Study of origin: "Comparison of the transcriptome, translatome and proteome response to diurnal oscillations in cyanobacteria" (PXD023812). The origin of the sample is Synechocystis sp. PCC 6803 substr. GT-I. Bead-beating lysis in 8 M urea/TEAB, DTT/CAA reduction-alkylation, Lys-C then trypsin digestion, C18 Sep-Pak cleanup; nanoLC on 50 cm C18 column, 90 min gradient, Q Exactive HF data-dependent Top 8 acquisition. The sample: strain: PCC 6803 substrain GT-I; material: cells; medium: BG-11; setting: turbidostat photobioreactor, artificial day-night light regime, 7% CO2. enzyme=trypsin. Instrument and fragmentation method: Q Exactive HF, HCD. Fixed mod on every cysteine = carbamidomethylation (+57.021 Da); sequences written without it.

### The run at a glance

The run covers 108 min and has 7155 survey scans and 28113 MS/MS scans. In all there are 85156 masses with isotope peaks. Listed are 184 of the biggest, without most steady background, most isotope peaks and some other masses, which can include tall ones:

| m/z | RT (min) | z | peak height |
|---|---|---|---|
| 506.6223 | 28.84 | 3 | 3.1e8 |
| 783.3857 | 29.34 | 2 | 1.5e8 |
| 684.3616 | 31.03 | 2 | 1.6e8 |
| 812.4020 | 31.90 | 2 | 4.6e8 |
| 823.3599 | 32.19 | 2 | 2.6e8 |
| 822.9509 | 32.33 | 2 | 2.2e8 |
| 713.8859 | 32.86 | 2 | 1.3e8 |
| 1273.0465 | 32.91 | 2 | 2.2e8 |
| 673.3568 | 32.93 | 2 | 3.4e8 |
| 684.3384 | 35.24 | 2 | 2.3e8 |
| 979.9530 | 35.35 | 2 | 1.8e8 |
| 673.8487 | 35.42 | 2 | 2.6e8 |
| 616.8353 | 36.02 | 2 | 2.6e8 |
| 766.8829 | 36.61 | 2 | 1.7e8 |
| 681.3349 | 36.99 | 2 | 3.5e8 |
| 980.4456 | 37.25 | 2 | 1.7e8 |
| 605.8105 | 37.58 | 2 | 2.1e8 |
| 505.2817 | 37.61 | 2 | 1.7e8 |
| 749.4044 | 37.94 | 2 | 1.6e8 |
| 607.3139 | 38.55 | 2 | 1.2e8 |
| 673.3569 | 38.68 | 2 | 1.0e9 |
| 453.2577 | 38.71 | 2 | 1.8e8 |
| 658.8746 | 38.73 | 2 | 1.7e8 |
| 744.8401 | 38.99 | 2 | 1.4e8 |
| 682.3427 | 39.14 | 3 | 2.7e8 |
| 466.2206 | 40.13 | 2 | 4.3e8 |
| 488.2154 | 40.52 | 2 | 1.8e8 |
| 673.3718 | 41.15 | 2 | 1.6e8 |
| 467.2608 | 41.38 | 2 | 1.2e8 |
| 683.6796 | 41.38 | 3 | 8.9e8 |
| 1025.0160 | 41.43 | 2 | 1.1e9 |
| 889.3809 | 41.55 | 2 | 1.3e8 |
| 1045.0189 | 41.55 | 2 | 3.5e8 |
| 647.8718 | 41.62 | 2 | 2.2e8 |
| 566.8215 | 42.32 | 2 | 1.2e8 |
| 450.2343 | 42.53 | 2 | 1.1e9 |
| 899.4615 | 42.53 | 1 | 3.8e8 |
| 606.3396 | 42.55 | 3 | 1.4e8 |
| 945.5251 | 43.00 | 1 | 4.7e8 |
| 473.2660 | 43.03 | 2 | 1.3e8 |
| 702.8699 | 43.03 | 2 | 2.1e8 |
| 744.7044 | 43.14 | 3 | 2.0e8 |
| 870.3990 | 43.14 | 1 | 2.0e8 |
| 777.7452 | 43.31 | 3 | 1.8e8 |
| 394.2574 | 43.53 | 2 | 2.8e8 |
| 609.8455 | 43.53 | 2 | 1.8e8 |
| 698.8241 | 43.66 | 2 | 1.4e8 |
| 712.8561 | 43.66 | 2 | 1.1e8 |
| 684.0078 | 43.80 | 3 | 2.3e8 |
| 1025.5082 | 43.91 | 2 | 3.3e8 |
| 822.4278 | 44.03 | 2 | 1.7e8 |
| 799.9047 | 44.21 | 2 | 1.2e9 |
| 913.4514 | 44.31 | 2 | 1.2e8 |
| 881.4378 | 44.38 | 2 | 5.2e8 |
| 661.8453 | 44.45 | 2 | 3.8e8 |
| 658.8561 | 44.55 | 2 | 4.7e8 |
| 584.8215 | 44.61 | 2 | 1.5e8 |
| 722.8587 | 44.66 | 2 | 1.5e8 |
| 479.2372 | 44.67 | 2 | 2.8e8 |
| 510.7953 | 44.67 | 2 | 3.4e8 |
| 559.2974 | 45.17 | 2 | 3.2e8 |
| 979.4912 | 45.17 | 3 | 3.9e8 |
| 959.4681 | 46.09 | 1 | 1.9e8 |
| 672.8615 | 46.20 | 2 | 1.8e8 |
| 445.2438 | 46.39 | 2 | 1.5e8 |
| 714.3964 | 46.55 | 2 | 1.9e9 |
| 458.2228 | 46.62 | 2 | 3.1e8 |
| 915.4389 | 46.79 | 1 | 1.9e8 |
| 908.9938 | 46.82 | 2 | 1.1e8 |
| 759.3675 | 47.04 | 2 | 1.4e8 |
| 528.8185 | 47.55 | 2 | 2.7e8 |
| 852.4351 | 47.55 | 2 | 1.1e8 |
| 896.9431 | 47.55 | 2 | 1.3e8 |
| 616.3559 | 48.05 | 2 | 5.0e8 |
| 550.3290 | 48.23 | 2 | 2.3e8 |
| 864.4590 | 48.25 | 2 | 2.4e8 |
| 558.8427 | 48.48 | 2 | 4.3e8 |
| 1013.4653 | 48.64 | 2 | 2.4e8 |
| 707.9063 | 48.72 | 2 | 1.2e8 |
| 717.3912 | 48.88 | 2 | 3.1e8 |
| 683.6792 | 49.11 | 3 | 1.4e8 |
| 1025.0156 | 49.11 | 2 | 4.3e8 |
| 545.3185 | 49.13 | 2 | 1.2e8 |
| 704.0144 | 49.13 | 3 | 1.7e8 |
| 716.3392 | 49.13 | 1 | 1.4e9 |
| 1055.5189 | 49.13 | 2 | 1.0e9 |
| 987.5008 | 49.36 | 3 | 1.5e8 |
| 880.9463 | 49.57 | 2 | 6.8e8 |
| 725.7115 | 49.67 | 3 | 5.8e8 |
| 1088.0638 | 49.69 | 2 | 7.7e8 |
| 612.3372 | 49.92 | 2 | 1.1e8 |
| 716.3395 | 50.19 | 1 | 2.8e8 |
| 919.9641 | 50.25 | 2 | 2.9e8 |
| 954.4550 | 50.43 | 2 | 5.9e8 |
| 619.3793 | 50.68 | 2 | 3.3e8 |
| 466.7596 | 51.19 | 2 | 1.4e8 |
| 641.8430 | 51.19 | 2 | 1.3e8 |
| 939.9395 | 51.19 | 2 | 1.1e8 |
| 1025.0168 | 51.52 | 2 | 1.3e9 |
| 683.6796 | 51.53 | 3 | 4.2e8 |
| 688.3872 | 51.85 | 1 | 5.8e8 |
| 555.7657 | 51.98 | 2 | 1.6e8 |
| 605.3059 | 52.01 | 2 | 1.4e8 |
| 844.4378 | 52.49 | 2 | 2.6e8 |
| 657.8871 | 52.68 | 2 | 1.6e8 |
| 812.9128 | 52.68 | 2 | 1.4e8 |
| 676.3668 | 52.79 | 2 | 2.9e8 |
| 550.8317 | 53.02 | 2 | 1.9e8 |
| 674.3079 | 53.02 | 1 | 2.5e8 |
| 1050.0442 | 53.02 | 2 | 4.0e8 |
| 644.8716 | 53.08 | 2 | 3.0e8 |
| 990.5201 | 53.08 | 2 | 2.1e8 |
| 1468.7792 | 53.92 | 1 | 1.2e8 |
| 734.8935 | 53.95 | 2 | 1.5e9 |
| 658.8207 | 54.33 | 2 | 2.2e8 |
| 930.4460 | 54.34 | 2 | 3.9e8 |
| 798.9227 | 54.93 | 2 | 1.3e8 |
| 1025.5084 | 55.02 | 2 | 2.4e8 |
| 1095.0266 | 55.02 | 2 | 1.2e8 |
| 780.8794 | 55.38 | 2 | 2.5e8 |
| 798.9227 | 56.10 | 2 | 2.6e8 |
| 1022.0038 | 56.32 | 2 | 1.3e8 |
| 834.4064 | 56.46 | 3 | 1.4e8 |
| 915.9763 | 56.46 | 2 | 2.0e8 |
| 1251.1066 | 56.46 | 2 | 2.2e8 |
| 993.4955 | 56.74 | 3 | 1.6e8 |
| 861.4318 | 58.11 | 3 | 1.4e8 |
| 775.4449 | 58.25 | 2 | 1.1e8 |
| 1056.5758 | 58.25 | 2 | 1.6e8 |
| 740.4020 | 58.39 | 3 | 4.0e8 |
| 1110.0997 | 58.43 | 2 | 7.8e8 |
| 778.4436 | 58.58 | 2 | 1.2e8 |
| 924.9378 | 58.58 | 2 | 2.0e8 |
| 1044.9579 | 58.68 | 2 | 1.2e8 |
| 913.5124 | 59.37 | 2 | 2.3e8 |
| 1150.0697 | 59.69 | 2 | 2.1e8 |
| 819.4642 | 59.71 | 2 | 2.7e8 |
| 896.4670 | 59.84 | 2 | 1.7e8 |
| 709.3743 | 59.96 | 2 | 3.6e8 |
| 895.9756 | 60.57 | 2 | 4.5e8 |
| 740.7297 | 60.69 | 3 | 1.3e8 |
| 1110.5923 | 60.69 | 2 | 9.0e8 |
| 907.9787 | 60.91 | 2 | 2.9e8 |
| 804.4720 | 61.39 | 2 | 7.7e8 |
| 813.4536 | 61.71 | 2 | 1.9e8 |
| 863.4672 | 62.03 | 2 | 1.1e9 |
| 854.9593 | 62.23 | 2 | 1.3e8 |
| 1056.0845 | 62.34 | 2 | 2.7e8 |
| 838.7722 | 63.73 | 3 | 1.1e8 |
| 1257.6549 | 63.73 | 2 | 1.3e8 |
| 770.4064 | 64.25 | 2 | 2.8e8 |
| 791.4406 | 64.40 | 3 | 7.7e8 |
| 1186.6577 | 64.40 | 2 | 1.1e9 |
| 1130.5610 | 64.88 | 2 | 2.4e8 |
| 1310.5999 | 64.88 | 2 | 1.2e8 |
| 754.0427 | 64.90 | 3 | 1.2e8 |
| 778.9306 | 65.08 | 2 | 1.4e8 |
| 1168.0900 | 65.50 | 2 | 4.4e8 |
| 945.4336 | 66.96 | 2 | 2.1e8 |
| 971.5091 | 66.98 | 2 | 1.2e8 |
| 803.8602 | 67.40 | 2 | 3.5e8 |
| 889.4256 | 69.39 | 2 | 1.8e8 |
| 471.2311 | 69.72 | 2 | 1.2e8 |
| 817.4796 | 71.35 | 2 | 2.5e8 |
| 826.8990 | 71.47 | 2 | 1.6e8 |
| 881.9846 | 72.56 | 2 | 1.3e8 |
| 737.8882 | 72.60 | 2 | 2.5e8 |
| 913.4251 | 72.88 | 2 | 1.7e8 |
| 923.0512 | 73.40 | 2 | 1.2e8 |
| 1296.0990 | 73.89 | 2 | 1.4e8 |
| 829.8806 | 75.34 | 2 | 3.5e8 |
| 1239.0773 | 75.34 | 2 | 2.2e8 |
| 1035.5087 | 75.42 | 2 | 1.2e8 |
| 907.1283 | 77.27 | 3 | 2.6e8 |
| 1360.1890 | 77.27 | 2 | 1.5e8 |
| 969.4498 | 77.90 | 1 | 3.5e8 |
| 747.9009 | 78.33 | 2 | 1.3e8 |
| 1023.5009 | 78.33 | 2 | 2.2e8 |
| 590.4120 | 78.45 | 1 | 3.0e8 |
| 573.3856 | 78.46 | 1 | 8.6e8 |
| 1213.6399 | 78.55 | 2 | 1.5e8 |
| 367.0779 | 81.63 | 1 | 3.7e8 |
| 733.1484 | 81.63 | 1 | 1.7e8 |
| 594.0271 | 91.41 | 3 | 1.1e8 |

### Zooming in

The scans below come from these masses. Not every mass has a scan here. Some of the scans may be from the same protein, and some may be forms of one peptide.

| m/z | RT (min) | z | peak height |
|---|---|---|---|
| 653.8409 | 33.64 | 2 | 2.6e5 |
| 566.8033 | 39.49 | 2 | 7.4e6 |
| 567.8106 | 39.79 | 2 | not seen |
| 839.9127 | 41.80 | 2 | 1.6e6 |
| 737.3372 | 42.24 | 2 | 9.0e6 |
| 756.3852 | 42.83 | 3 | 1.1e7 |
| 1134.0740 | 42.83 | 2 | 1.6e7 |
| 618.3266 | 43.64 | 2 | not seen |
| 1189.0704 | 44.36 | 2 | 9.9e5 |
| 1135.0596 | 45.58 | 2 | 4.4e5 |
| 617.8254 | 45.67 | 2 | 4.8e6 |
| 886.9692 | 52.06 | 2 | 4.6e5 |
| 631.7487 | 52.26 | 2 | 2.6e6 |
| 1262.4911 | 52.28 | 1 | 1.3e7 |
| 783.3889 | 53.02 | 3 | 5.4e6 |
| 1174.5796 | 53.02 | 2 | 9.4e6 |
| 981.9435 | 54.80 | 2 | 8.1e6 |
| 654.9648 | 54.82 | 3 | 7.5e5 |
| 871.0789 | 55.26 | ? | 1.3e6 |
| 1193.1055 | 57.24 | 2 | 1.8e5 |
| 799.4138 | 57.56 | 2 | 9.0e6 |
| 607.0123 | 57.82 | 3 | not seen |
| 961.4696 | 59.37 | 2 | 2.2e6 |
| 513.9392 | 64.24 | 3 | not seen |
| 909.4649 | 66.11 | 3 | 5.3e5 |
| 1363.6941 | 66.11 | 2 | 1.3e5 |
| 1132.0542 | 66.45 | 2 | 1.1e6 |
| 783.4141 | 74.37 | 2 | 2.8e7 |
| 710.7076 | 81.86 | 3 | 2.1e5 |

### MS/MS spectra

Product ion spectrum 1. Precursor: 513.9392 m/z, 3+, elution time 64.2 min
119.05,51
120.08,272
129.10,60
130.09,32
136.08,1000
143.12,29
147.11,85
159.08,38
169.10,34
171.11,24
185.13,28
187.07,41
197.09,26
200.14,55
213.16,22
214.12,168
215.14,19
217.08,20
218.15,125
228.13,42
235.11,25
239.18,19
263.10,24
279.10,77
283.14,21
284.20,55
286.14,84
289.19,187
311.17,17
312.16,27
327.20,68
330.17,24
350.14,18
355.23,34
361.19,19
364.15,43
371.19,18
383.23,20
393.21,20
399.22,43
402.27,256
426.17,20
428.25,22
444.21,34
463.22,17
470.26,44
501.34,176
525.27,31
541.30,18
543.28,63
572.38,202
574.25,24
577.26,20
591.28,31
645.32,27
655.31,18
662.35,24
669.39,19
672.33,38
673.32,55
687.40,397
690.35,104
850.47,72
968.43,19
Annotated peaks: 147.11 y1 | 218.15 y2 | 289.19 y3 | 402.27 y4 | 501.34 y5 | 572.38 y6 | 687.40 y7 | 850.47 y8 | 214.12 b2 | 327.20 b3 | 428.25 b4 | 543.28 b5 | 690.35 b6 | 968.43 b8 | 129.10 y1-18 | 130.09 y1-17 | 200.14 y2-18 | 669.39 y7-18 | 197.09 b2-17 | 525.27 b5-18 | 672.33 b6-18 | 673.32 b6-17 | 662.35 a6 | 143.12 AV-28 internal | 159.08 DA-28 internal | 171.11 AV internal | 185.13 LA internal | 187.07 DA internal | 213.16 VL internal | 215.14 LT internal | 217.08 TD internal | 228.13 NL internal | 235.11 DF-28 internal | 263.10 DF internal | 279.10 YD internal | 284.20 AVL internal | 286.14 DAV internal | 312.16 LTD-18 internal | 330.17 LTD internal | 350.14 YDA internal | 355.23 AVLA internal | 364.15 TDF internal | 399.22 DAVL internal | 426.17 DFY internal | 444.21 NLTD internal | 120.08 imm F | 136.08 imm Y
Potential peptides: {"VNLTDFYDAVLAAK": "99%"}
Protein: Sll0359 protein (sll0359, P74426)

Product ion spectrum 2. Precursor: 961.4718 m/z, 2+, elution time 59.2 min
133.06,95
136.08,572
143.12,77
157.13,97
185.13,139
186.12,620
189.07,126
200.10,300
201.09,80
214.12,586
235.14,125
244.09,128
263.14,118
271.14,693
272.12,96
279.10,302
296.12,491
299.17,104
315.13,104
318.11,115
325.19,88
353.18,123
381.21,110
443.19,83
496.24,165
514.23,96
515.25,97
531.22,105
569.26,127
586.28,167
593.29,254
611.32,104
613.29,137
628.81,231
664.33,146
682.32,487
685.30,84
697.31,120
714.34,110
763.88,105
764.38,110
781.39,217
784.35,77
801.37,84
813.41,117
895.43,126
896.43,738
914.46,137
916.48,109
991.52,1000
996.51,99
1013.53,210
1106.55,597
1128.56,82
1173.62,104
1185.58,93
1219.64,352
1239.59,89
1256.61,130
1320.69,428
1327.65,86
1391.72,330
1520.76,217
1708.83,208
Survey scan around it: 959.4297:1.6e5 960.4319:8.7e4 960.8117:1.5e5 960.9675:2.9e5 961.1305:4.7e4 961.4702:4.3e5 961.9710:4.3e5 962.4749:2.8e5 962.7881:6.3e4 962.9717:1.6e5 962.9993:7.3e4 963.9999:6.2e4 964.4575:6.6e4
Annotated peaks: 381.21 y3 | 496.24 y4 | 682.32 y5 | 781.39 y6 | 991.52 y8 | 1106.55 y9 | 1219.64 y10 | 1320.69 y11 | 1391.72 y12 | 1520.76 y13 | 1708.83 y15 | 214.12 b2 | 271.14 b3 | 531.22 b5 | 685.30 b7-18 | 186.12 a2 | 189.07 GM internal | 201.09 EA internal | 279.10 DY internal | 318.11 GME internal | 611.32 PIVWD internal | 136.08 imm Y
Potential peptides: {"NVGMEATIDPIVWDYAK": "99%"}
Protein: Sll1400 protein (sll1400, P72615)

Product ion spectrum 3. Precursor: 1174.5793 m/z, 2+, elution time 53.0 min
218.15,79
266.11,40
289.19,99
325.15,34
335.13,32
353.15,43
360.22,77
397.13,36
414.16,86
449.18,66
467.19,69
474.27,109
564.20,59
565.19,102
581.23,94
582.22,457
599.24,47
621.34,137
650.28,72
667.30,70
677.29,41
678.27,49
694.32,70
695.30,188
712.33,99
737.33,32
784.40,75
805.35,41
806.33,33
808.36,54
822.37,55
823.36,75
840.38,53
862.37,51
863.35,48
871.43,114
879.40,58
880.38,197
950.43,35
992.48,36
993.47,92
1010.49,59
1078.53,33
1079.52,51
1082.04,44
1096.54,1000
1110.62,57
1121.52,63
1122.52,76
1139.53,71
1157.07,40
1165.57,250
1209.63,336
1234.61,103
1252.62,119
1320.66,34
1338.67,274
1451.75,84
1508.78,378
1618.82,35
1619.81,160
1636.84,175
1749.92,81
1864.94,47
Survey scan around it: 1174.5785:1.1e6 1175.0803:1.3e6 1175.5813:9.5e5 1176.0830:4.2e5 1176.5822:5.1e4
Annotated peaks: 218.15 y2 | 289.19 y3 | 360.22 y4 | 474.27 y5 | 621.34 y6 | 784.40 y7 | 871.43 y8 | 1096.54 y10 | 1209.63 y11 | 1338.67 y12 | 1451.75 y13 | 1508.78 y14 | 1636.84 y15 | 1749.92 y16 | 1864.94 y17 | 1082.04 y20^2 | 599.24 b6 | 712.33 b7 | 840.38 b8 | 1010.49 b10 | 1139.53 b11 | 1252.62 b12 | 1078.53 y10-18 | 1079.52 y10-17 | 1320.66 y12-18 | 1618.82 y15-18 | 1619.81 y15-17 | 266.11 b3-17 | 353.15 b4-17 | 467.19 b5-17 | 581.23 b6-18 | 582.22 b6-17 | 694.32 b7-18 | 695.30 b7-17 | 822.37 b8-18 | 823.36 b8-17 | 879.40 b9-18 | 880.38 b9-17 | 992.48 b10-18 | 993.47 b10-17 | 1121.52 b11-18 | 1122.52 b11-17 | 1234.61 b12-18 | 1165.57 precursor-18^2 | 414.16 PSND internal | 737.33 PQSYFN internal
Potential peptides: {"QGPSNDIQGLELPQSYFNAAAK": "99%"}
Protein: Phycobiliprotein ApcE (apcE, Q55544)

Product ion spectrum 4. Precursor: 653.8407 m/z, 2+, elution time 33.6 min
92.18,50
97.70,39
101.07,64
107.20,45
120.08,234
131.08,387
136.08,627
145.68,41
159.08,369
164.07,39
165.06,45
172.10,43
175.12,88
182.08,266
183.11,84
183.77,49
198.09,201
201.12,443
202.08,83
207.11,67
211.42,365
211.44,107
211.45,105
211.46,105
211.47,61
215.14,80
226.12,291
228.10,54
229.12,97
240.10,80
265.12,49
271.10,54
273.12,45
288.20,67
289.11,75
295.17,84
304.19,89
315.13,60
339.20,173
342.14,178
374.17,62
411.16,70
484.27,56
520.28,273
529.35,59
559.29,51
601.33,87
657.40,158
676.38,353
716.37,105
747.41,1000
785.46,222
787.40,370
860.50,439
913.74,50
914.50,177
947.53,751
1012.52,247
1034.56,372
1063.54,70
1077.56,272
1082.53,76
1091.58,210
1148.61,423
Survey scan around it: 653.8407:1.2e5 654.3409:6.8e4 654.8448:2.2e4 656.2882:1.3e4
Annotated peaks: 182.08 y1 | 295.17 y2 | 520.28 y4 | 676.38 y5 | 747.41 y6 | 860.50 y7 | 947.53 y8 | 1034.56 y9 | 1091.58 y10 | 1148.61 y11 | 159.08 b2 | 273.12 b4 | 787.40 b9 | 1012.52 b11 | 164.07 y1-18 | 198.09 b3-18 | 342.14 b5-18 | 131.08 a2 | 183.11 SL-18 internal | 201.12 SL internal | 202.08 SGG internal | 226.12 PQ internal | 289.11 SGGS internal | 339.20 PQL internal | 101.07 imm Q | 136.08 imm Y
Potential peptides: {"ASGGSSLARPQLY": "99%"}
Protein: Phycobiliprotein ApcE (apcE, Q55544)

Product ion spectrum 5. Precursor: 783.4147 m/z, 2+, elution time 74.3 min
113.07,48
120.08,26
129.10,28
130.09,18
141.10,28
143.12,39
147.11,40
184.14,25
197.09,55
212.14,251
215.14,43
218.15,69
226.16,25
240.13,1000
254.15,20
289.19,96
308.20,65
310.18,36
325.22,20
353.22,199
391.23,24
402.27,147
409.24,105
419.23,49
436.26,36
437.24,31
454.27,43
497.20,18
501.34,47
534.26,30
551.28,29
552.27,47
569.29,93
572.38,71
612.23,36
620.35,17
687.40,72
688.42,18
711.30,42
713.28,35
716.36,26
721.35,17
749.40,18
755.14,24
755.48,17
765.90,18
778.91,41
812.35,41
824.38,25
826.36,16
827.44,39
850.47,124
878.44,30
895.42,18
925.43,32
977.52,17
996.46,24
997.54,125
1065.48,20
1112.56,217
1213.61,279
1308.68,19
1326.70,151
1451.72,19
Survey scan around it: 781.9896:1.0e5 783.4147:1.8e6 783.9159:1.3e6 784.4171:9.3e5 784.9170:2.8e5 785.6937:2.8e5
Relative to scan 1, the neutral mass is about 26.02 Da heavier. Shared peaks include that scan's y1, y2, y3, y4, y5, y6, y7 and y8. Moved by the same mass: scan 1's b2 to 240.13, b3 to 353.22, b4 to 454.27, b5 to 569.29, b6 to 716.36.
Annotated peaks: 147.11 y1 | 218.15 y2 | 289.19 y3 | 402.27 y4 | 501.34 y5 | 572.38 y6 | 687.40 y7 | 850.47 y8 | 997.54 y9 | 1112.56 y10 | 1213.61 y11 | 1326.70 y12 | 240.13 b2 | 353.22 b3 | 454.27 b4 | 569.29 b5 | 716.36 b6 | 1065.48 b9 | 129.10 y1-18 | 130.09 y1-17 | 1308.68 y12-18 | 436.26 b4-18 | 437.24 b4-17 | 551.28 b5-18 | 552.27 b5-17 | 212.14 a2 | 325.22 a3 | 215.14 LT internal | 497.20 FYDA internal | 120.08 imm F
Potential peptides: {"[+26.0157]-VNLTDFYDAVLAAK": "75%"}
Protein: Sll0359 protein (sll0359, P74426), if the peptide is right

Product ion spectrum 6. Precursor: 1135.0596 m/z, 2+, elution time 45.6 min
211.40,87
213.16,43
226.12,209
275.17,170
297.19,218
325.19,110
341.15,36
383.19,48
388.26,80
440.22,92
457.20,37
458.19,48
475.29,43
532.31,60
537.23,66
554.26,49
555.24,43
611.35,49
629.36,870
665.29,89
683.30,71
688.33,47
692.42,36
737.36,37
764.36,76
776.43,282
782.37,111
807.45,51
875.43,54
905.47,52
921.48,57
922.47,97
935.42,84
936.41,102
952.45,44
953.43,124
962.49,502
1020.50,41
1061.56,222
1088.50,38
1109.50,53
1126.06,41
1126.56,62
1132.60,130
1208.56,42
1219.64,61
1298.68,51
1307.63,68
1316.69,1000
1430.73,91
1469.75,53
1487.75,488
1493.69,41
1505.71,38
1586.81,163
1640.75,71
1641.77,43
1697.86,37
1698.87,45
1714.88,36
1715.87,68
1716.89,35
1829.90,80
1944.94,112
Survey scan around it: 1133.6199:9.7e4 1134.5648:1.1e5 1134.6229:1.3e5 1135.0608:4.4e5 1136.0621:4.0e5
Annotated peaks: 275.17 y3 | 388.26 y4 | 475.29 y5 | 532.31 y6 | 629.36 y7 | 776.43 y8 | 905.47 y9 | 962.49 y10 | 1061.56 y11 | 1132.60 y12 | 1219.64 y13 | 1316.69 y14 | 1430.73 y15 | 1487.75 y16 | 1586.81 y17 | 1714.88 y18 | 1829.90 y19 | 1944.94 y20 | 226.12 b3 | 325.19 b4 | 440.22 b5 | 555.24 b6 | 683.30 b7 | 782.37 b8 | 953.43 b10 | 1208.56 b13 | 1307.63 b14 | 1493.69 b16 | 1640.75 b17 | 611.35 y7-18 | 1298.68 y14-18 | 1469.75 y16-18 | 1697.86 y18-17 | 537.23 b6-18 | 665.29 b7-18 | 764.36 b8-18 | 935.42 b10-18 | 936.41 b10-17 | 297.19 a4 | 1126.06 precursor-18^2 | 383.19 PAVN[+0.9840] internal | 458.19 VN[+0.9840]N[+0.9840]Q internal | 1126.56 precursor-18^2 13C | 1698.87 y18-17 13C
Potential peptides: {"GPAVN[+0.9840]N[+0.9840]QVGNPSAVGEFPGSLGAK": "70%", "GPAVN[+0.9840]NQ[+0.9840]VGNPSAVGEFPGSLGAK": "25%"}
Protein: Phycobiliprotein ApcE (apcE, Q55544)

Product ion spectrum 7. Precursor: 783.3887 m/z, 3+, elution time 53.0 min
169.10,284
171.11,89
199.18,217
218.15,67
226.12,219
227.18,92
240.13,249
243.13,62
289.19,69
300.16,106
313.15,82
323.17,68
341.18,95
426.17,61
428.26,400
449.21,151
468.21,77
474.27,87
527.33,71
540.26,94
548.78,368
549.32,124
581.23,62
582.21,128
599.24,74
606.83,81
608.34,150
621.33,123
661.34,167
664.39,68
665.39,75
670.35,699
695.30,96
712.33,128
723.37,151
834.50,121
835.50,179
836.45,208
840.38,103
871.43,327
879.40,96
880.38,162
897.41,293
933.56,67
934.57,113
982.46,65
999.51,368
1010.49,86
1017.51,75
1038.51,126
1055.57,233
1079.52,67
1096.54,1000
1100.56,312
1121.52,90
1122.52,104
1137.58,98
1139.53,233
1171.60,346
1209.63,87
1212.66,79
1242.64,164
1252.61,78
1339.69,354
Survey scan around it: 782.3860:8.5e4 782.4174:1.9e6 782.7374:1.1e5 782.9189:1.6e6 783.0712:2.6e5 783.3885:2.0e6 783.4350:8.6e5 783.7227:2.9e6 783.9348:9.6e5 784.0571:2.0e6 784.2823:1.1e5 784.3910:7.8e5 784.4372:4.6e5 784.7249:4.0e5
The same neutral mass as scan 3, in a different charge state and at about the same time. Shared peaks include that scan's b12, y2, y3, y5, y6, y8, y10 and y11.
Annotated peaks: 218.15 y2 | 289.19 y3 | 474.27 y5 | 621.33 y6 | 871.43 y8 | 1096.54 y10 | 548.78 y10^2 | 1209.63 y11 | 599.24 b6 | 712.33 b7 | 840.38 b8 | 897.41 b9 | 1010.49 b10 | 1139.53 b11 | 1252.61 b12 | 982.46 y9-17 | 1079.52 y10-17 | 540.26 y10-17^2 | 581.23 b6-18 | 582.21 b6-17 | 695.30 b7-17 | 879.40 b9-18 | 880.38 b9-17 | 1121.52 b11-18 | 171.11 GL internal | 226.12 PQ internal | 243.13 LE internal | 300.16 GLE internal | 313.15 PQS internal | 1122.52 b11-18 13C
Potential peptides: {"QGPSNDIQGLELPQSYFNAAAK": "99%"}
Protein: Phycobiliprotein ApcE (apcE, Q55544)
Apparently also in the isolation window: ILPAATYLDGAYGLK, 2+, precursor 783.43. Ions: 227.18 b2 | 608.34 y6 | 723.37 y7 | 836.45 y8 | 999.51 y9 | 1100.56 y10 | 1171.60 y11 | 1242.64 y12 | 1339.69 y13

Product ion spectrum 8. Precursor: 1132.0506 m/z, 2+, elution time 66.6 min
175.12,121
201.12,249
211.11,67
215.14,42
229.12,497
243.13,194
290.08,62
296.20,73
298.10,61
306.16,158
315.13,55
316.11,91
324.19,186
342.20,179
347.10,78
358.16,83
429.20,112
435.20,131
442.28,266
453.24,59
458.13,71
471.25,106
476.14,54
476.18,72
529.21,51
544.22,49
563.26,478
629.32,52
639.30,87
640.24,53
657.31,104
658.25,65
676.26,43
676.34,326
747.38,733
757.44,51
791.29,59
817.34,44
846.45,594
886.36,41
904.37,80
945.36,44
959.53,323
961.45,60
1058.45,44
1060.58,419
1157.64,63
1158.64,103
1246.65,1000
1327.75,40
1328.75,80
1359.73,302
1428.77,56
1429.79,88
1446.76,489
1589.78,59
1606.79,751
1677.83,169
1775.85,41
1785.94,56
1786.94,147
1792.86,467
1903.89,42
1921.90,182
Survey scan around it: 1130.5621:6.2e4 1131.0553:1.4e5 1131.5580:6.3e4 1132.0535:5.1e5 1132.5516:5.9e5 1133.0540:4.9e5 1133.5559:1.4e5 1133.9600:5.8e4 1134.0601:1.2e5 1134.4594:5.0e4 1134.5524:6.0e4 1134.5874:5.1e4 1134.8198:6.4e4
Annotated peaks: 175.12 y1 | 306.16 y2 | 435.20 y3 | 563.26 y4 | 676.34 y5 | 747.38 y6 | 846.45 y7 | 959.53 y8 | 1060.58 y9 | 1246.65 y11 | 1359.73 y12 | 1446.76 y13 | 1606.79 y14 | 1677.83 y15 | 1792.86 y16 | 1921.90 y17 | 961.45 y17^2 | 229.12 b2 | 342.20 b3 | 471.25 b4 | 657.31 b6 | 817.34 b7 | 904.37 b8 | 1589.78 y14-17 | 1775.85 y16-17 | 1903.89 y17-18 | 211.11 b2-18 | 324.19 b3-18 | 453.24 b4-18 | 639.30 b6-18 | 886.36 b8-18 | 201.12 a2 | 629.32 a6 | 215.14 TI internal | 243.13 IE internal | 298.10 EN[+0.9840]A-18 internal | 316.11 EN[+0.9840]A internal | 347.10 N[+0.9840]AC internal | 358.16 IEN[+0.9840] internal | 429.20 IEN[+0.9840]A internal | 476.14 EN[+0.9840]AC internal | 476.18 CSID internal
Potential peptides: {"EVIEN[+0.9840]ACSIDATIVAIQEMR": "99%"}
Protein: Phycobiliprotein ApcE (apcE, Q55544)

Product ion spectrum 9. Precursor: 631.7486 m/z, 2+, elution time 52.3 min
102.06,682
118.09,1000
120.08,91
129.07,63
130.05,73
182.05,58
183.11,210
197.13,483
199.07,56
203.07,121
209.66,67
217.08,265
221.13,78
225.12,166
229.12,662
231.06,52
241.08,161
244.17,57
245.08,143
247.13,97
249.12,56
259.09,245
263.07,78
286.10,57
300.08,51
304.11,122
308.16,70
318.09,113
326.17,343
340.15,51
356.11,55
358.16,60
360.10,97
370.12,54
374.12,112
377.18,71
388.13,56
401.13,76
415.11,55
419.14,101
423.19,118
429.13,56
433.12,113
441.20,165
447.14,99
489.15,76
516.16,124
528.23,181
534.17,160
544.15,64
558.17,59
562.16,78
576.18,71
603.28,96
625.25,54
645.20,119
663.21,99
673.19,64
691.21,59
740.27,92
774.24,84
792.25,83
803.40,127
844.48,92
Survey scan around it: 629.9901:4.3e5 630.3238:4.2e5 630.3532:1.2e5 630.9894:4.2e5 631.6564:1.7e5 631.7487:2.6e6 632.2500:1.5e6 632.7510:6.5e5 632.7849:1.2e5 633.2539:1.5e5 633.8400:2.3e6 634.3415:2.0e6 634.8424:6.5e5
Annotated peaks: 118.09 y1 | 247.13 y2 | 225.12 b2 | 326.17 b3 | 441.20 b4 | 528.23 b5 | 229.12 y2-18 | 358.16 y3-18 | 308.16 b3-18 | 423.19 b4-18 | 625.25 b6-18 | 740.27 b7-18 | 197.13 a2 | 286.10 TDS-18 internal | 300.08 DSD-18 internal | 304.11 TDS internal | 318.09 DSD internal | 356.11 DEE-18 internal | 360.10 DDE internal | 370.12 EEE-18 internal | 374.12 DEE internal | 388.13 EEE internal | 419.14 TDSD internal | 433.12 DSDD internal | 447.14 SDDE internal | 489.15 DDEE internal | 102.06 imm E
Potential peptides: {"[-17.0265]-QITDSDDEEEV": "99%"}
Protein: Sll0359 protein (sll0359, P74426)

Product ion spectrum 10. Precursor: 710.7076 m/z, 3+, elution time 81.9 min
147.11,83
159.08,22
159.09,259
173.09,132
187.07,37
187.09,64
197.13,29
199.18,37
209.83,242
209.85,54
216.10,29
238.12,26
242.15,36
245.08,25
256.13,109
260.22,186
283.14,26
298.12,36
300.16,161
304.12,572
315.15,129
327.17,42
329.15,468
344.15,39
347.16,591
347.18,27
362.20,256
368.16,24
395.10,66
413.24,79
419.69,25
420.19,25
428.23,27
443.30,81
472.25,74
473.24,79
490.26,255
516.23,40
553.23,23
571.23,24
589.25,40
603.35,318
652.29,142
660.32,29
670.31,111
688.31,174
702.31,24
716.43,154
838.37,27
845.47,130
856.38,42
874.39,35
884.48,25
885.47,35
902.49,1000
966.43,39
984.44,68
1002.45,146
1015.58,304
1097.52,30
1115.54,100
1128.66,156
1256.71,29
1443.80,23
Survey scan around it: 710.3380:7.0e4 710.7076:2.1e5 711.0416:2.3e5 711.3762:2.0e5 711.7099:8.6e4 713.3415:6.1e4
Annotated peaks: 147.11 y1 | 362.20 y3 | 490.26 y4 | 603.35 y5 | 716.43 y6 | 845.47 y7 | 902.49 y8 | 1015.58 y9 | 1128.66 y10 | 1256.71 y11 | 173.09 b2 | 589.25 b6 | 688.31 b7 | 874.39 b8 | 1002.45 b9 | 1115.54 b10 | 472.25 y4-18 | 473.24 y4-17 | 884.48 y8-18 | 885.47 y8-17 | 256.13 b3-18 | 327.17 b4-18 | 571.23 b6-18 | 670.31 b7-18 | 856.38 b8-18 | 984.44 b9-18 | 1097.52 b10-18 | 660.32 a7 | 159.08 AD-28 internal | 187.07 AD internal | 216.10 QS internal | 242.15 QL internal | 245.08 DE internal | 300.16 LGE internal | 315.15 WQ internal | 344.15 DEV internal | 413.24 LLGE internal | 428.23 WQL internal | 159.09 imm W
Potential peptides: {"ATTADEVWQLLGELIQSQK": "99%"}
Protein: Slr0634 protein (slr0634, Q55711)

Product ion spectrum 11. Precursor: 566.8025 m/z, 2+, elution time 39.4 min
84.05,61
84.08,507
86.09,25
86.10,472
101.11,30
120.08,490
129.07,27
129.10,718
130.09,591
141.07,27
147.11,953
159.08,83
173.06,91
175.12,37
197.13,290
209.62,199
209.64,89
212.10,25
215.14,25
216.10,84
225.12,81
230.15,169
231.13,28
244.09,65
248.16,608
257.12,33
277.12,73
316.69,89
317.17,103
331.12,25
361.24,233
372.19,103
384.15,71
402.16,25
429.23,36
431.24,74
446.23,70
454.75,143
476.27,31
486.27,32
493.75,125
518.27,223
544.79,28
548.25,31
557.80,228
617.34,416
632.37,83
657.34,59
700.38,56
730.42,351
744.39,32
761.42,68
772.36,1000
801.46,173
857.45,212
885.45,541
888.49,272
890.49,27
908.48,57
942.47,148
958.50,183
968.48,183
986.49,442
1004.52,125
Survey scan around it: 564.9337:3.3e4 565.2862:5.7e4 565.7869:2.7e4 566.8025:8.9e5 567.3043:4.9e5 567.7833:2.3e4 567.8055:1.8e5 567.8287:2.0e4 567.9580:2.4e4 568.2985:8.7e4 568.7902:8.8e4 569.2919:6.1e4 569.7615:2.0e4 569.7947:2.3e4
Annotated peaks: 147.11 y1 | 248.16 y2 | 361.24 y3 | 476.27 y4 | 632.37 y5 | 316.69 y5^2 | 761.42 y6 | 908.48 y7 | 454.75 y7^2 | 225.12 b2 | 372.19 b3 | 657.34 b5 | 772.36 b6 | 885.45 b7 | 986.49 b8 | 493.75 b8^2 | 129.10 y1-18 | 130.09 y1-17 | 230.15 y2-18 | 231.13 y2-17 | 744.39 y6-17 | 446.23 y7-17^2 | 968.48 b8-18 | 84.05 a1 | 197.13 a2 | 857.45 a7 | 958.50 a8 | 557.80 precursor-18^2 | 215.14 IT internal | 277.12 FE internal | 486.27 RDIT internal | 548.25 FERD internal | 84.08 imm K-17 | 86.10 imm L/I | 101.11 imm K | 120.08 imm F
Potential peptides: {"[-17.0265]-QIFERDITK": "99%"}
Protein: Phycobiliprotein ApcE (apcE, Q55544)

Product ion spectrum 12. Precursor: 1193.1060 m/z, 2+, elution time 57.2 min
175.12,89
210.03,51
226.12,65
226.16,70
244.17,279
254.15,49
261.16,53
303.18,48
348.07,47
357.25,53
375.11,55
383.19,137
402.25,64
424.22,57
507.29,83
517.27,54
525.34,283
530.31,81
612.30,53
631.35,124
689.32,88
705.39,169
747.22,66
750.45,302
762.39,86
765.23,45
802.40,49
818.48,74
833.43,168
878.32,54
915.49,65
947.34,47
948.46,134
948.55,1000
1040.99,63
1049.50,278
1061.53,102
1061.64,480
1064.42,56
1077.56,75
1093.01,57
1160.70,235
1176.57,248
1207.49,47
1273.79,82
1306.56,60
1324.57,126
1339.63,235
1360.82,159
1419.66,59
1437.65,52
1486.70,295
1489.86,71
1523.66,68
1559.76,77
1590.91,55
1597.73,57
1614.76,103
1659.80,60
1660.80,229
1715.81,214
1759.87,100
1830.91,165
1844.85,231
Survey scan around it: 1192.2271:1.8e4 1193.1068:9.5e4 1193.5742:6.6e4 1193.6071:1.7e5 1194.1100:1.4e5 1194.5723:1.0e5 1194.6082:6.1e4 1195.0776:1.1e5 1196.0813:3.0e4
Annotated peaks: 244.17 y2 | 357.25 y3 | 525.34 y5 | 750.45 y7 | 948.55 y9 | 1061.64 y10 | 1160.70 y11 | 1273.79 y12 | 1360.82 y13 | 1489.86 y14 | 1590.91 y15 | 261.16 b2 | 1324.57 b12 | 1437.65 b13 | 226.16 y2-18 | 1207.49 b11-18 | 1306.56 b12-18 | 226.12 PQ internal | 375.11 SN[+0.9840]GD internal | 424.22 PTPQ internal | 507.29 PQPAL internal
Potential peptides: {"FLSN[+0.9840]GDCTESLVLPTPQPALPK": "95%"}
Protein: Xylose repressor (xylR, Q55536)

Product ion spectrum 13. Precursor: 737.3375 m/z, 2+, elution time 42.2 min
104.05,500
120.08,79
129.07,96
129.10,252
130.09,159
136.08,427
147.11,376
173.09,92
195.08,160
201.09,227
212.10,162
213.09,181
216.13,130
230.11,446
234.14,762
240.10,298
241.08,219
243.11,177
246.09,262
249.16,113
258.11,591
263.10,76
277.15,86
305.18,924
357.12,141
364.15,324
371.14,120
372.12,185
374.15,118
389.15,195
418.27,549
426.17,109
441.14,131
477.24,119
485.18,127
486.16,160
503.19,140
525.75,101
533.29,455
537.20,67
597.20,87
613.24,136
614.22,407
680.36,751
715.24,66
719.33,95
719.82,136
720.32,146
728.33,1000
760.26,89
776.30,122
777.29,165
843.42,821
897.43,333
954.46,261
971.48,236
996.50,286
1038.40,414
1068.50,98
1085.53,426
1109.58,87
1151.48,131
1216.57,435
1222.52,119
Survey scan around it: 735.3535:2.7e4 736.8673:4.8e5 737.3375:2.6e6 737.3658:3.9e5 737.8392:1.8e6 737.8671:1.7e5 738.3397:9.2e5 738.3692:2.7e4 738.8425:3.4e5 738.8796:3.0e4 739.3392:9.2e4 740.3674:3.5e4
Annotated peaks: 147.11 y1 | 234.14 y2 | 305.18 y3 | 418.27 y4 | 533.29 y5 | 680.36 y6 | 843.42 y7 | 971.48 y8 | 1085.53 y9 | 1216.57 y10 | 258.11 b2 | 389.15 b3 | 503.19 b4 | 129.10 y1-18 | 130.09 y1-17 | 216.13 y2-18 | 954.46 y8-17 | 477.24 y8-18^2 | 1068.50 y9-17 | 240.10 b2-18 | 241.08 b2-17 | 371.14 b3-18 | 372.12 b3-17 | 485.18 b4-18 | 486.16 b4-17 | 613.24 b5-18 | 614.22 b5-17 | 776.30 b6-18 | 777.29 b6-17 | 1038.40 b8-18 | 1151.48 b9-18 | 1222.52 b10-18 | 230.11 a2 | 728.33 precursor-18^2 | 243.11 NQ internal | 246.09 MN internal | 263.10 FD internal | 374.15 MNQ internal | 426.17 YFD internal | 104.05 imm M | 120.08 imm F | 136.08 imm Y
Potential peptides: {"QEMNQYFDIASK": "99%"}
Protein: Phycobiliprotein ApcE (apcE, Q55544)
Apparently also in the isolation window: AEYLVSYDNLSAK, 2+, precursor 736.87. Ions: 201.09 b2 | 364.15 b3 | 897.43 y8 | 996.50 y9 | 1109.58 y10

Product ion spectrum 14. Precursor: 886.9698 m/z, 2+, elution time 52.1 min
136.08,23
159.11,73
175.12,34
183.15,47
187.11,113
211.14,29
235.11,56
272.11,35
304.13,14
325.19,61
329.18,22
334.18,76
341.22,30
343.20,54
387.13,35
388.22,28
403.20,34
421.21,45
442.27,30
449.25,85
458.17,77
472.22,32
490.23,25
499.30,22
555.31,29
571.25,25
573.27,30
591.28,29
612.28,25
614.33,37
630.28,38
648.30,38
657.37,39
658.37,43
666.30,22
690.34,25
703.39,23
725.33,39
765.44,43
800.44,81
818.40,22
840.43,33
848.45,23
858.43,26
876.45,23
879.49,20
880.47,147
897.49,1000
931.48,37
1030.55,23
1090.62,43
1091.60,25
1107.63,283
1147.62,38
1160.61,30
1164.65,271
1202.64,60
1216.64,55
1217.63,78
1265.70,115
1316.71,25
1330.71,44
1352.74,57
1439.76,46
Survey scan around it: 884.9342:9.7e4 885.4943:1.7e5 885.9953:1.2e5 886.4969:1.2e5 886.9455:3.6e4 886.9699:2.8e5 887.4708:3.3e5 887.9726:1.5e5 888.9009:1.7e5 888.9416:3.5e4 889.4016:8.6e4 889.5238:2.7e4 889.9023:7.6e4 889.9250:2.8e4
Annotated peaks: 343.20 y3 | 499.30 y4 | 703.39 y6 | 800.44 y7 | 897.49 y8 | 449.25 y8^2 | 1107.63 y10 | 1164.65 y11 | 1265.70 y12 | 1352.74 y13 | 1439.76 y14 | 187.11 b2 | 334.18 b3 | 421.21 b4 | 666.30 b7 | 876.45 b9 | 325.19 y3-18 | 880.47 y8-17 | 1147.62 y11-17 | 403.20 b4-18 | 490.23 b5-18 | 591.28 b6-18 | 648.30 b7-18 | 858.43 b9-18 | 159.11 a2 | 848.45 a9 | 183.15 PI-28 internal | 211.14 PI internal | 235.11 FS internal | 555.31 PPGFR internal
Potential peptides: {"SVFSSTGPIPPGFRPIN": "99%"}
Protein: Phycobiliprotein ApcE (apcE, Q55544)

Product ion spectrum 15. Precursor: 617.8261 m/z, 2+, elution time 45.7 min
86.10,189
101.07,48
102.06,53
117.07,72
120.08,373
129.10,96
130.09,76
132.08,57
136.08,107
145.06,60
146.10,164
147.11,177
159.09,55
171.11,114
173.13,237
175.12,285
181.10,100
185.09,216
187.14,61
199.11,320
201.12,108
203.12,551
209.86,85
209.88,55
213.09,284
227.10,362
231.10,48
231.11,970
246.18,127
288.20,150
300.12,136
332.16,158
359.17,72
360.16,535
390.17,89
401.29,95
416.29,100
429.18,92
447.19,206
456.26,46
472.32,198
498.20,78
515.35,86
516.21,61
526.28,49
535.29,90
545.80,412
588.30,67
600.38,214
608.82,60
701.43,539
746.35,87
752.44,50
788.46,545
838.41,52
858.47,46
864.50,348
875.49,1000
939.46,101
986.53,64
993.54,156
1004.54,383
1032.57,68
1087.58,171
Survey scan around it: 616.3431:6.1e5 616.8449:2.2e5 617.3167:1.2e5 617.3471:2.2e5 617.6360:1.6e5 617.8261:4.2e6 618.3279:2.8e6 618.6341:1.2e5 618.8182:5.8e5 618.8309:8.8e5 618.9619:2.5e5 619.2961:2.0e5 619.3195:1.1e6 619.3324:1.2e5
Annotated peaks: 175.12 y1 | 288.20 y2 | 401.29 y3 | 472.32 y4 | 600.38 y5 | 701.43 y6 | 788.46 y7 | 875.49 y8 | 1004.54 y9 | 231.11 b2 | 360.16 b3 | 447.19 b4 | 858.47 y8-17 | 986.53 y9-18 | 429.18 b4-18 | 516.21 b5-18 | 146.10 a1 | 203.12 a2 | 332.16 a3 | 608.82 precursor-18^2 | 86.10 imm L/I | 101.07 imm Q | 102.06 imm E | 120.08 imm F
Potential peptides: {"[+26.0157]-FGESSTQALIR": "70%"}
Protein: Phycobiliprotein ApcE (apcE, Q55544), if the peptide is right

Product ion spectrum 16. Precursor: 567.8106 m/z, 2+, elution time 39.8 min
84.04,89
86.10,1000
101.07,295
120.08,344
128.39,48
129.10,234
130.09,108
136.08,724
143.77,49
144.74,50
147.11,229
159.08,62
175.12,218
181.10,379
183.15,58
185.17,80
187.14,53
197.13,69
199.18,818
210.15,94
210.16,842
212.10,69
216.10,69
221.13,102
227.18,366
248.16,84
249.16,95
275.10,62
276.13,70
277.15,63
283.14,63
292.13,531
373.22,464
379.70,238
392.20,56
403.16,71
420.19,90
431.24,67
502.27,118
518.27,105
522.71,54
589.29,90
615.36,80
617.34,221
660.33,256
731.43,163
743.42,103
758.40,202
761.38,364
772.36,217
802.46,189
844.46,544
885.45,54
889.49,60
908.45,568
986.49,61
Annotated peaks: 175.12 y1 | 373.22 y3 | 589.29 y5 | 660.33 y6 | 761.38 y7 | 908.45 y8 | 227.18 b2 | 199.18 a2 | 86.10 imm L/I | 120.08 imm F
Potential peptides: {"LIFTATDPTR": "99%"}
Protein: Slr1721 protein (slr1721, P73852)

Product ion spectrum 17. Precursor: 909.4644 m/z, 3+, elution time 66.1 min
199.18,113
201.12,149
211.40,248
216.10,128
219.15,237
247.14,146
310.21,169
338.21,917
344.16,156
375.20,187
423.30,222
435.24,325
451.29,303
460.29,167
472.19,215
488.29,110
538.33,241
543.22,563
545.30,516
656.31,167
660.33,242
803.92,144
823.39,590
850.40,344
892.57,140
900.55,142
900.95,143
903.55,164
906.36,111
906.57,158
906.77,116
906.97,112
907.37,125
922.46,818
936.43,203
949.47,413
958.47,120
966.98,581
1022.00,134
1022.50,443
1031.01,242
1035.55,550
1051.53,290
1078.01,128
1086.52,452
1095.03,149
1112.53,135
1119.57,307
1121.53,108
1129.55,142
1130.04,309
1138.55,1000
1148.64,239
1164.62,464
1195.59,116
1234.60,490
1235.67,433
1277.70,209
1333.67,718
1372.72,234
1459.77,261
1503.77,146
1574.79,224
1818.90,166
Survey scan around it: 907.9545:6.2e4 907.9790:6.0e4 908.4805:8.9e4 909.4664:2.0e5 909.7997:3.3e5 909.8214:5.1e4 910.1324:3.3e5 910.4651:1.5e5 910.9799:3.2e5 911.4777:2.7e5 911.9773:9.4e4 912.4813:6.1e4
Annotated peaks: 545.30 y4 | 660.33 y5 | 823.39 y6 | 922.46 y7 | 1035.55 y8 | 1148.64 y9 | 1235.67 y10 | 1372.72 y11 | 803.92 y13^2 | 1818.90 y15 | 966.98 y16^2 | 1031.01 y17^2 | 1095.03 y18^2 | 1138.55 y19^2 | 338.21 b3 | 451.29 b4 | 538.33 b5 | 900.95 y15-18^2 | 958.47 y16-17^2 | 1022.00 y17-18^2 | 1022.50 y17-17^2 | 1086.52 y18-17^2 | 1129.55 y19-18^2 | 1130.04 y19-17^2 | 310.21 a3 | 423.30 a4 | 201.12 LS internal | 216.10 SQ internal | 344.16 SQQ internal
Potential peptides: {"[-17.0265]-QLLLSQQNPDFSHSLIVYDLQER": "99%"}
Protein: Slr1721 protein (slr1721, P73852)

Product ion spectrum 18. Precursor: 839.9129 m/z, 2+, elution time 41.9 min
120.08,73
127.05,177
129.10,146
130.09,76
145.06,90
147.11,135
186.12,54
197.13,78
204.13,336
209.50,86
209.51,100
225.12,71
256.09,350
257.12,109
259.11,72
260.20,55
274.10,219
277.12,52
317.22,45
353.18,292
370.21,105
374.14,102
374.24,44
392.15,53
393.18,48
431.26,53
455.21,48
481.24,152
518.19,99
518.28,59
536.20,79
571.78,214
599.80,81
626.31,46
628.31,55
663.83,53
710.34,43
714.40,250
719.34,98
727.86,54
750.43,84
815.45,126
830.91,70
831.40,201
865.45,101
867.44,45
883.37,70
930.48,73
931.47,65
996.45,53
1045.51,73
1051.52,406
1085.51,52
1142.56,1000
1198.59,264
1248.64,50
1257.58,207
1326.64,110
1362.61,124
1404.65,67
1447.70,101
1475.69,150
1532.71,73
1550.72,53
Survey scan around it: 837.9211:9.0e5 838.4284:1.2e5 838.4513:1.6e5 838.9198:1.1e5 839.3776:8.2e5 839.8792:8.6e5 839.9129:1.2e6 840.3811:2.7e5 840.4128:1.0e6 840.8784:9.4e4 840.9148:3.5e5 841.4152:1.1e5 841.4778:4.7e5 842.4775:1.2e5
Annotated peaks: 147.11 y1 | 204.13 y2 | 317.22 y3 | 374.24 y4 | 431.26 y5 | 750.43 y7 | 865.45 y8 | 1051.52 y10 | 1198.59 y11 | 599.80 y11^2 | 1326.64 y12 | 663.83 y12^2 | 727.86 y13^2 | 225.12 b2 | 353.18 b3 | 481.24 b4 | 628.31 b5 | 1085.51 b9 | 1362.61 b12 | 1475.69 b13 | 1532.71 b14 | 129.10 y1-18 | 130.09 y1-17 | 186.12 y2-18 | 719.34 y13-17^2 | 197.13 a2 | 1447.70 a13 | 830.91 precursor-18^2 | 831.40 precursor-17^2 | 257.12 QQ internal | 370.21 IQQ internal | 120.08 imm F
Potential peptides: {"[-17.0265]-QIQQFGEDRYGGIGK": "99%"}
Protein: ATP-dependent 6-phosphofructokinase 1 (pfkA1, P72830)
Apparently also in the isolation window: GSEFDPDDTPVEEIK, 2+, precursor 839.38. Ions: 145.06 b2 | 260.20 y2 | 274.10 b3 | 518.28 y4 | 536.20 b5 | 714.40 y6 | 815.45 y7 | 930.48 y8 | 1045.51 y9 | 1142.56 y10 | 1257.58 y11 | 1404.65 y12

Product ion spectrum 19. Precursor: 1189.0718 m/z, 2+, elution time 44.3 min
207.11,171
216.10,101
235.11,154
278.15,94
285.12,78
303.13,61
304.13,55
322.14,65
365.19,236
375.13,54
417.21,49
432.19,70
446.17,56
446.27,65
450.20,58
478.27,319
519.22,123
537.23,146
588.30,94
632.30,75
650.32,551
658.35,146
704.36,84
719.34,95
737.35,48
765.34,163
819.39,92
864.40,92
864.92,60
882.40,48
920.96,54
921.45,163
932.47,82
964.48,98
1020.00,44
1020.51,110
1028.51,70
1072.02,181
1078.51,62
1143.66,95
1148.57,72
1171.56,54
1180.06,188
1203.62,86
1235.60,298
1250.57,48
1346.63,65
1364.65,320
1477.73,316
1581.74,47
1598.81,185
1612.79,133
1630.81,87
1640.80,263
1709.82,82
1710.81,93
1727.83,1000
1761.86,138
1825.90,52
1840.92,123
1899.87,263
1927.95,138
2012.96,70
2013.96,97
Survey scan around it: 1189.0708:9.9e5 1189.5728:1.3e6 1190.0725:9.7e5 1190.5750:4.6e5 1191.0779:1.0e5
Annotated peaks: 278.15 y2 | 365.19 y3 | 478.27 y4 | 765.34 y7 | 921.45 y8 | 1020.51 y9 | 1148.57 y10 | 1235.60 y11 | 1364.65 y12 | 1477.73 y13 | 1640.80 y14 | 1840.92 y16 | 920.96 y16^2 | 1927.95 y17 | 964.48 y17^2 | 1028.51 y18^2 | 1072.02 y19^2 | 235.11 b2 | 322.14 b3 | 450.20 b4 | 537.23 b5 | 650.32 b6 | 737.35 b7 | 1612.79 b14 | 1727.83 b15 | 1899.87 b17 | 2012.96 b18 | 1346.63 y12-18 | 1020.00 y18-17^2 | 304.13 b3-18 | 432.19 b4-18 | 519.22 b5-18 | 632.30 b6-18 | 719.34 b7-18 | 882.40 b8-18 | 1709.82 b15-18 | 1710.81 b15-17 | 207.11 a2 | 1180.06 precursor-18^2 | 216.10 SQ internal | 285.12 SQS-18 internal | 303.13 SQS internal | 2013.96 b18 13C
Potential peptides: {"AYSQSISYLESQVRN[+0.9840]GDISMK": "85%"}
Protein: Phycobiliprotein ApcE (apcE, Q55544)

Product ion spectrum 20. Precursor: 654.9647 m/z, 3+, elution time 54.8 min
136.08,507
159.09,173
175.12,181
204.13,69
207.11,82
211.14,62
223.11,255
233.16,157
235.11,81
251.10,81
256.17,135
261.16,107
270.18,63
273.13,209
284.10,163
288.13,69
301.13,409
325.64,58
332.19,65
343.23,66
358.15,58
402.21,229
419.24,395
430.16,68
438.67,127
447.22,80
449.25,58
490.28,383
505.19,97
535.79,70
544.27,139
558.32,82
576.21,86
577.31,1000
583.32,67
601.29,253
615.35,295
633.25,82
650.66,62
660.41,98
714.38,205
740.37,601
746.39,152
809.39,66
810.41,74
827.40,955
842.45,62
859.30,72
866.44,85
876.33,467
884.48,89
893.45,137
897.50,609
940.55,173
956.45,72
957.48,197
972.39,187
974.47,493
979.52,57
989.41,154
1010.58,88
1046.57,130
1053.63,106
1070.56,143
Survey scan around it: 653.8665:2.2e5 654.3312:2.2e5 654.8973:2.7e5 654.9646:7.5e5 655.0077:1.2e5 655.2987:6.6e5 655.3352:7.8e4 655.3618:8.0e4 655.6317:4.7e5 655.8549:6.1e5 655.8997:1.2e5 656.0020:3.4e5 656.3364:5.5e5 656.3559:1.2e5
Annotated peaks: 175.12 y1 | 419.24 y3 | 490.28 y4 | 577.31 y5 | 740.37 y6 | 827.40 y7 | 974.47 y8 | 301.13 b2 | 358.15 b3 | 505.19 b4 | 633.25 b5 | 876.33 b7 | 989.41 b8 | 402.21 y3-17 | 809.39 y7-18 | 956.45 y8-18 | 284.10 b2-17 | 859.30 b7-17 | 972.39 b8-17 | 273.13 a2 | 207.11 FS-28 internal | 223.11 SY-28 internal | 233.16 LF-28 internal | 235.11 FS internal | 251.10 SY internal | 261.16 LF internal | 136.08 imm Y | 159.09 imm W
Potential peptides: {"NWGM[+15.9949]QQDLFSYSAPFR": "99%"}
Protein: Phycobiliprotein ApcE (apcE, Q55544)

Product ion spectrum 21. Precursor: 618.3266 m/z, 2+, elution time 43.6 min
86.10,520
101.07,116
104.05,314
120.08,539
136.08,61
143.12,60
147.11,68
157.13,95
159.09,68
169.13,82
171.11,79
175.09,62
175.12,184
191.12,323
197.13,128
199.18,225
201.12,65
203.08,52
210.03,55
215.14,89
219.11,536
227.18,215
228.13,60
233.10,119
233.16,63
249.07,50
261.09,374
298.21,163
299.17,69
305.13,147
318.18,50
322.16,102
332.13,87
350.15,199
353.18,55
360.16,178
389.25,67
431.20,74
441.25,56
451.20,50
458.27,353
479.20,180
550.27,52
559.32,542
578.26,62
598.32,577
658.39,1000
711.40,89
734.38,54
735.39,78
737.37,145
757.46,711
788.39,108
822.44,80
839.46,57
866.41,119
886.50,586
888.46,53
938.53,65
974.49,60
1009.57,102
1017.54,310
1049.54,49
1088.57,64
Annotated peaks: 175.12 y1 | 458.27 y4 | 559.32 y5 | 658.39 y6 | 757.46 y7 | 886.50 y8 | 1017.54 y9 | 1088.57 y10 | 219.11 b2 | 350.15 b3 | 479.20 b4 | 578.26 b5 | 441.25 y4-17 | 191.12 a2 | 322.16 a3 | 451.20 a4 | 550.27 a5 | 175.09 AM-28 internal | 201.12 VT internal | 203.08 AM internal | 233.10 ME-28 internal | 261.09 ME internal | 332.13 AME internal | 360.16 MEV internal | 431.20 AMEV internal | 104.05 imm M | 120.08 imm F
Potential peptides: {"FAMEVVTPSVR": "99%"}
Protein: Slr0634 protein (slr0634, Q55711)

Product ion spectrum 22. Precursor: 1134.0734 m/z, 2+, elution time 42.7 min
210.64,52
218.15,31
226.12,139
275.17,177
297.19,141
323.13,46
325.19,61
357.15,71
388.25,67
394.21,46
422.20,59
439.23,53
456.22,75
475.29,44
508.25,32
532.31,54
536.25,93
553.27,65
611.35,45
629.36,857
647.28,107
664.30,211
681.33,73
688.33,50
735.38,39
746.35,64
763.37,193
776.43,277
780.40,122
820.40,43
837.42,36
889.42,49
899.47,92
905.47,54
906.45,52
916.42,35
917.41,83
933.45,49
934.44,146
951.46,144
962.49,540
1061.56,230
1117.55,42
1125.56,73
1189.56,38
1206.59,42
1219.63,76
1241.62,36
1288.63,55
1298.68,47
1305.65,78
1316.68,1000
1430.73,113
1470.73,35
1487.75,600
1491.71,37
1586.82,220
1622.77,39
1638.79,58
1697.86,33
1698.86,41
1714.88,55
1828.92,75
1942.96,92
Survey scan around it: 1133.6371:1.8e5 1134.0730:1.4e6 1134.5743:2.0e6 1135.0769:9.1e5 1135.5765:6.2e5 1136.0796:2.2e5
Annotated peaks: 218.15 y2 | 275.17 y3 | 388.25 y4 | 475.29 y5 | 532.31 y6 | 629.36 y7 | 776.43 y8 | 905.47 y9 | 962.49 y10 | 1061.56 y11 | 1219.63 y13 | 1316.68 y14 | 1430.73 y15 | 1487.75 y16 | 1586.82 y17 | 1714.88 y18 | 1828.92 y19 | 1942.96 y20 | 226.12 b3 | 325.19 b4 | 439.23 b5 | 553.27 b6 | 681.33 b7 | 780.40 b8 | 837.42 b9 | 951.46 b10 | 1206.59 b13 | 1305.65 b14 | 1491.71 b16 | 1638.79 b17 | 611.35 y7-18 | 1298.68 y14-18 | 1470.73 y16-17 | 735.38 y16-18^2 | 1697.86 y18-17 | 906.45 y19-17^2 | 422.20 b5-17 | 536.25 b6-17 | 664.30 b7-17 | 763.37 b8-17 | 820.40 b9-17 | 933.45 b10-18 | 934.44 b10-17 | 1189.56 b13-17 | 1288.63 b14-17 | 297.19 a4 | 1125.56 precursor-17^2 | 357.15 NNQ internal | 456.22 VNNQ internal | 1698.86 y18-17 13C
Potential peptides: {"GPAVNNQVGNPSAVGEFPGSLGAK": "99%"}
Protein: Phycobiliprotein ApcE (apcE, Q55544)

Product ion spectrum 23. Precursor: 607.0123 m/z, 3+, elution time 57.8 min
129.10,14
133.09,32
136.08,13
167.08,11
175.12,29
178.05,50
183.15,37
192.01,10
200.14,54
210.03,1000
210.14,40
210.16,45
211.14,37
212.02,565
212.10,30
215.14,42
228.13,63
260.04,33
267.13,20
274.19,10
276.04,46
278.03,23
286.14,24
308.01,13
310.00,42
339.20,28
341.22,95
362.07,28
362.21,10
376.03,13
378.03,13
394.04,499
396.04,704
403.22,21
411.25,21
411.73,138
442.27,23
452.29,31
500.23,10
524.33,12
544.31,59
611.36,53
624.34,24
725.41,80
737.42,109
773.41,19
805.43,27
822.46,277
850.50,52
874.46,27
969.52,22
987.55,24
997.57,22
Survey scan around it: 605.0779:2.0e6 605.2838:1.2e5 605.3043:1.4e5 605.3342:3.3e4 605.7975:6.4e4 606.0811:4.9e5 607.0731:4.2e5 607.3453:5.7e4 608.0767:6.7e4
Annotated peaks: 175.12 y1 | 274.19 y2 | 411.25 y3 | 524.33 y4 | 611.36 y5 | 725.41 y6 | 822.46 y7 | 411.73 y7^2 | 969.52 y8 | 211.14 b2 | 452.29 b4 | 737.42 b7 | 850.50 b8 | 997.57 b9 | 805.43 y7-17 | 403.22 y7-17^2 | 183.15 a2 | 286.14 LGD internal | 339.20 PIQ internal | 624.34 PIQLGD internal
Potential peptides: {"LPIQLGDLFPNSLHVR": "99%"}
Protein: Sll1400 protein (sll1400, P72615)
Apparently also in the isolation window: NLITPMALWR, 2+, precursor 607.84. Ions: 228.13 b2 | 341.22 b3 | 442.27 b4 | 874.46 y7 | 987.55 y8

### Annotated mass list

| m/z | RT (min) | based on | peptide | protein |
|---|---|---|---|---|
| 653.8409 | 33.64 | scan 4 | ASGGSSLARPQLY | apcE |
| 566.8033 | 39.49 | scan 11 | [-17.0265]-QIFERDITK | apcE |
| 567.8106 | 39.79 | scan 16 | LIFTATDPTR | Slr1721 protein (P73852) |
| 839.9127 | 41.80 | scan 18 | [-17.0265]-QIQQFGEDRYGGIGK | pfkA1 |
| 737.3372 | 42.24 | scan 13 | QEMNQYFDIASK | apcE |
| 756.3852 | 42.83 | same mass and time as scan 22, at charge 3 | GPAVNNQVGNPSAVGEFPGSLGAK | apcE |
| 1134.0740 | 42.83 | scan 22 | GPAVNNQVGNPSAVGEFPGSLGAK | apcE |
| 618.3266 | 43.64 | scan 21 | FAMEVVTPSVR | Slr0634 protein (Q55711) |
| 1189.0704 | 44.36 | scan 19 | AYSQSISYLESQVRN[+0.9840]GDISMK | apcE |
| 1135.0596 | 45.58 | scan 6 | GPAVN[+0.9840]N[+0.9840]QVGNPSAVGEFPGSLGAK (site uncertain) | apcE |
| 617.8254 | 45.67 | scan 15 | [+26.0157]-FGESSTQALIR (uncertain) | apcE, if the peptide is right |
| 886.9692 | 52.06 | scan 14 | SVFSSTGPIPPGFRPIN | apcE |
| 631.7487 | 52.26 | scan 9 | [-17.0265]-QITDSDDEEEV | Sll0359 protein (P74426) |
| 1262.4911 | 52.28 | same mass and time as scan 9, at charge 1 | [-17.0265]-QITDSDDEEEV | Sll0359 protein (P74426) |
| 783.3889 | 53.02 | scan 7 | QGPSNDIQGLELPQSYFNAAAK | apcE |
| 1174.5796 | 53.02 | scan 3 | QGPSNDIQGLELPQSYFNAAAK | apcE |
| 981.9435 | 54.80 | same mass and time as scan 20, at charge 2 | NWGM[+15.9949]QQDLFSYSAPFR | apcE |
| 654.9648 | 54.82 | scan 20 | NWGM[+15.9949]QQDLFSYSAPFR | apcE |
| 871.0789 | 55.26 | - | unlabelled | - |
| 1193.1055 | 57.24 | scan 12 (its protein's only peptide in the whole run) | FLSN[+0.9840]GDCTESLVLPTPQPALPK | xylR (rests on one peptide) |
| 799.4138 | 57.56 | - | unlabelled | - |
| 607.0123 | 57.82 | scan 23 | LPIQLGDLFPNSLHVR | Sll1400 protein (P72615) |
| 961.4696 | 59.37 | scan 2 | NVGMEATIDPIVWDYAK | Sll1400 protein (P72615) |
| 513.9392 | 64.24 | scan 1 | VNLTDFYDAVLAAK | Sll0359 protein (P74426) |
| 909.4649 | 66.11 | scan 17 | [-17.0265]-QLLLSQQNPDFSHSLIVYDLQER | Slr1721 protein (P73852) |
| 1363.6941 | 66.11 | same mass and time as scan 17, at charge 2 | [-17.0265]-QLLLSQQNPDFSHSLIVYDLQER | Slr1721 protein (P73852) |
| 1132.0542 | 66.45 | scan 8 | EVIEN[+0.9840]ACSIDATIVAIQEMR | apcE |
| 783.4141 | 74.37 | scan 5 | [+26.0157]-VNLTDFYDAVLAAK (uncertain) | Sll0359 protein (P74426), if the peptide is right |
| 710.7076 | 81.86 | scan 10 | ATTADEVWQLLGELIQSQK | Slr0634 protein (Q55711) |

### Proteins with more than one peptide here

- Scans 1 and 9: 2 peptides of Sll0359 protein (sll0359, P74426). These scans cover residues 72-85 and 145-155 of its 155 residues. Scan 5 may belong here too.
- Scans 2 and 23: 2 peptides of Sll1400 protein (sll1400, P72615). These scans cover residues 13-45 of its 113 residues.
- Scans 3, 4, 6, 7, 8, 11, 13, 14, 19, 20 and 22: 9 peptides of Phycobiliprotein ApcE (apcE, Q55544). These scans cover residues 5-17, 124-140, 184-203, 242-263, 288-317, 410-425, 488-511 and 618-629 of its 896 residues. Scan 15 may belong here too.
- Scans 10 and 21: 2 peptides of Slr0634 protein (slr0634, Q55711). These scans cover residues 2-20 and 78-88 of its 192 residues.
- Scans 16 and 17: 2 peptides of Slr1721 protein (slr1721, P73852). These scans cover residues 189-198 and 330-352 of its 492 residues.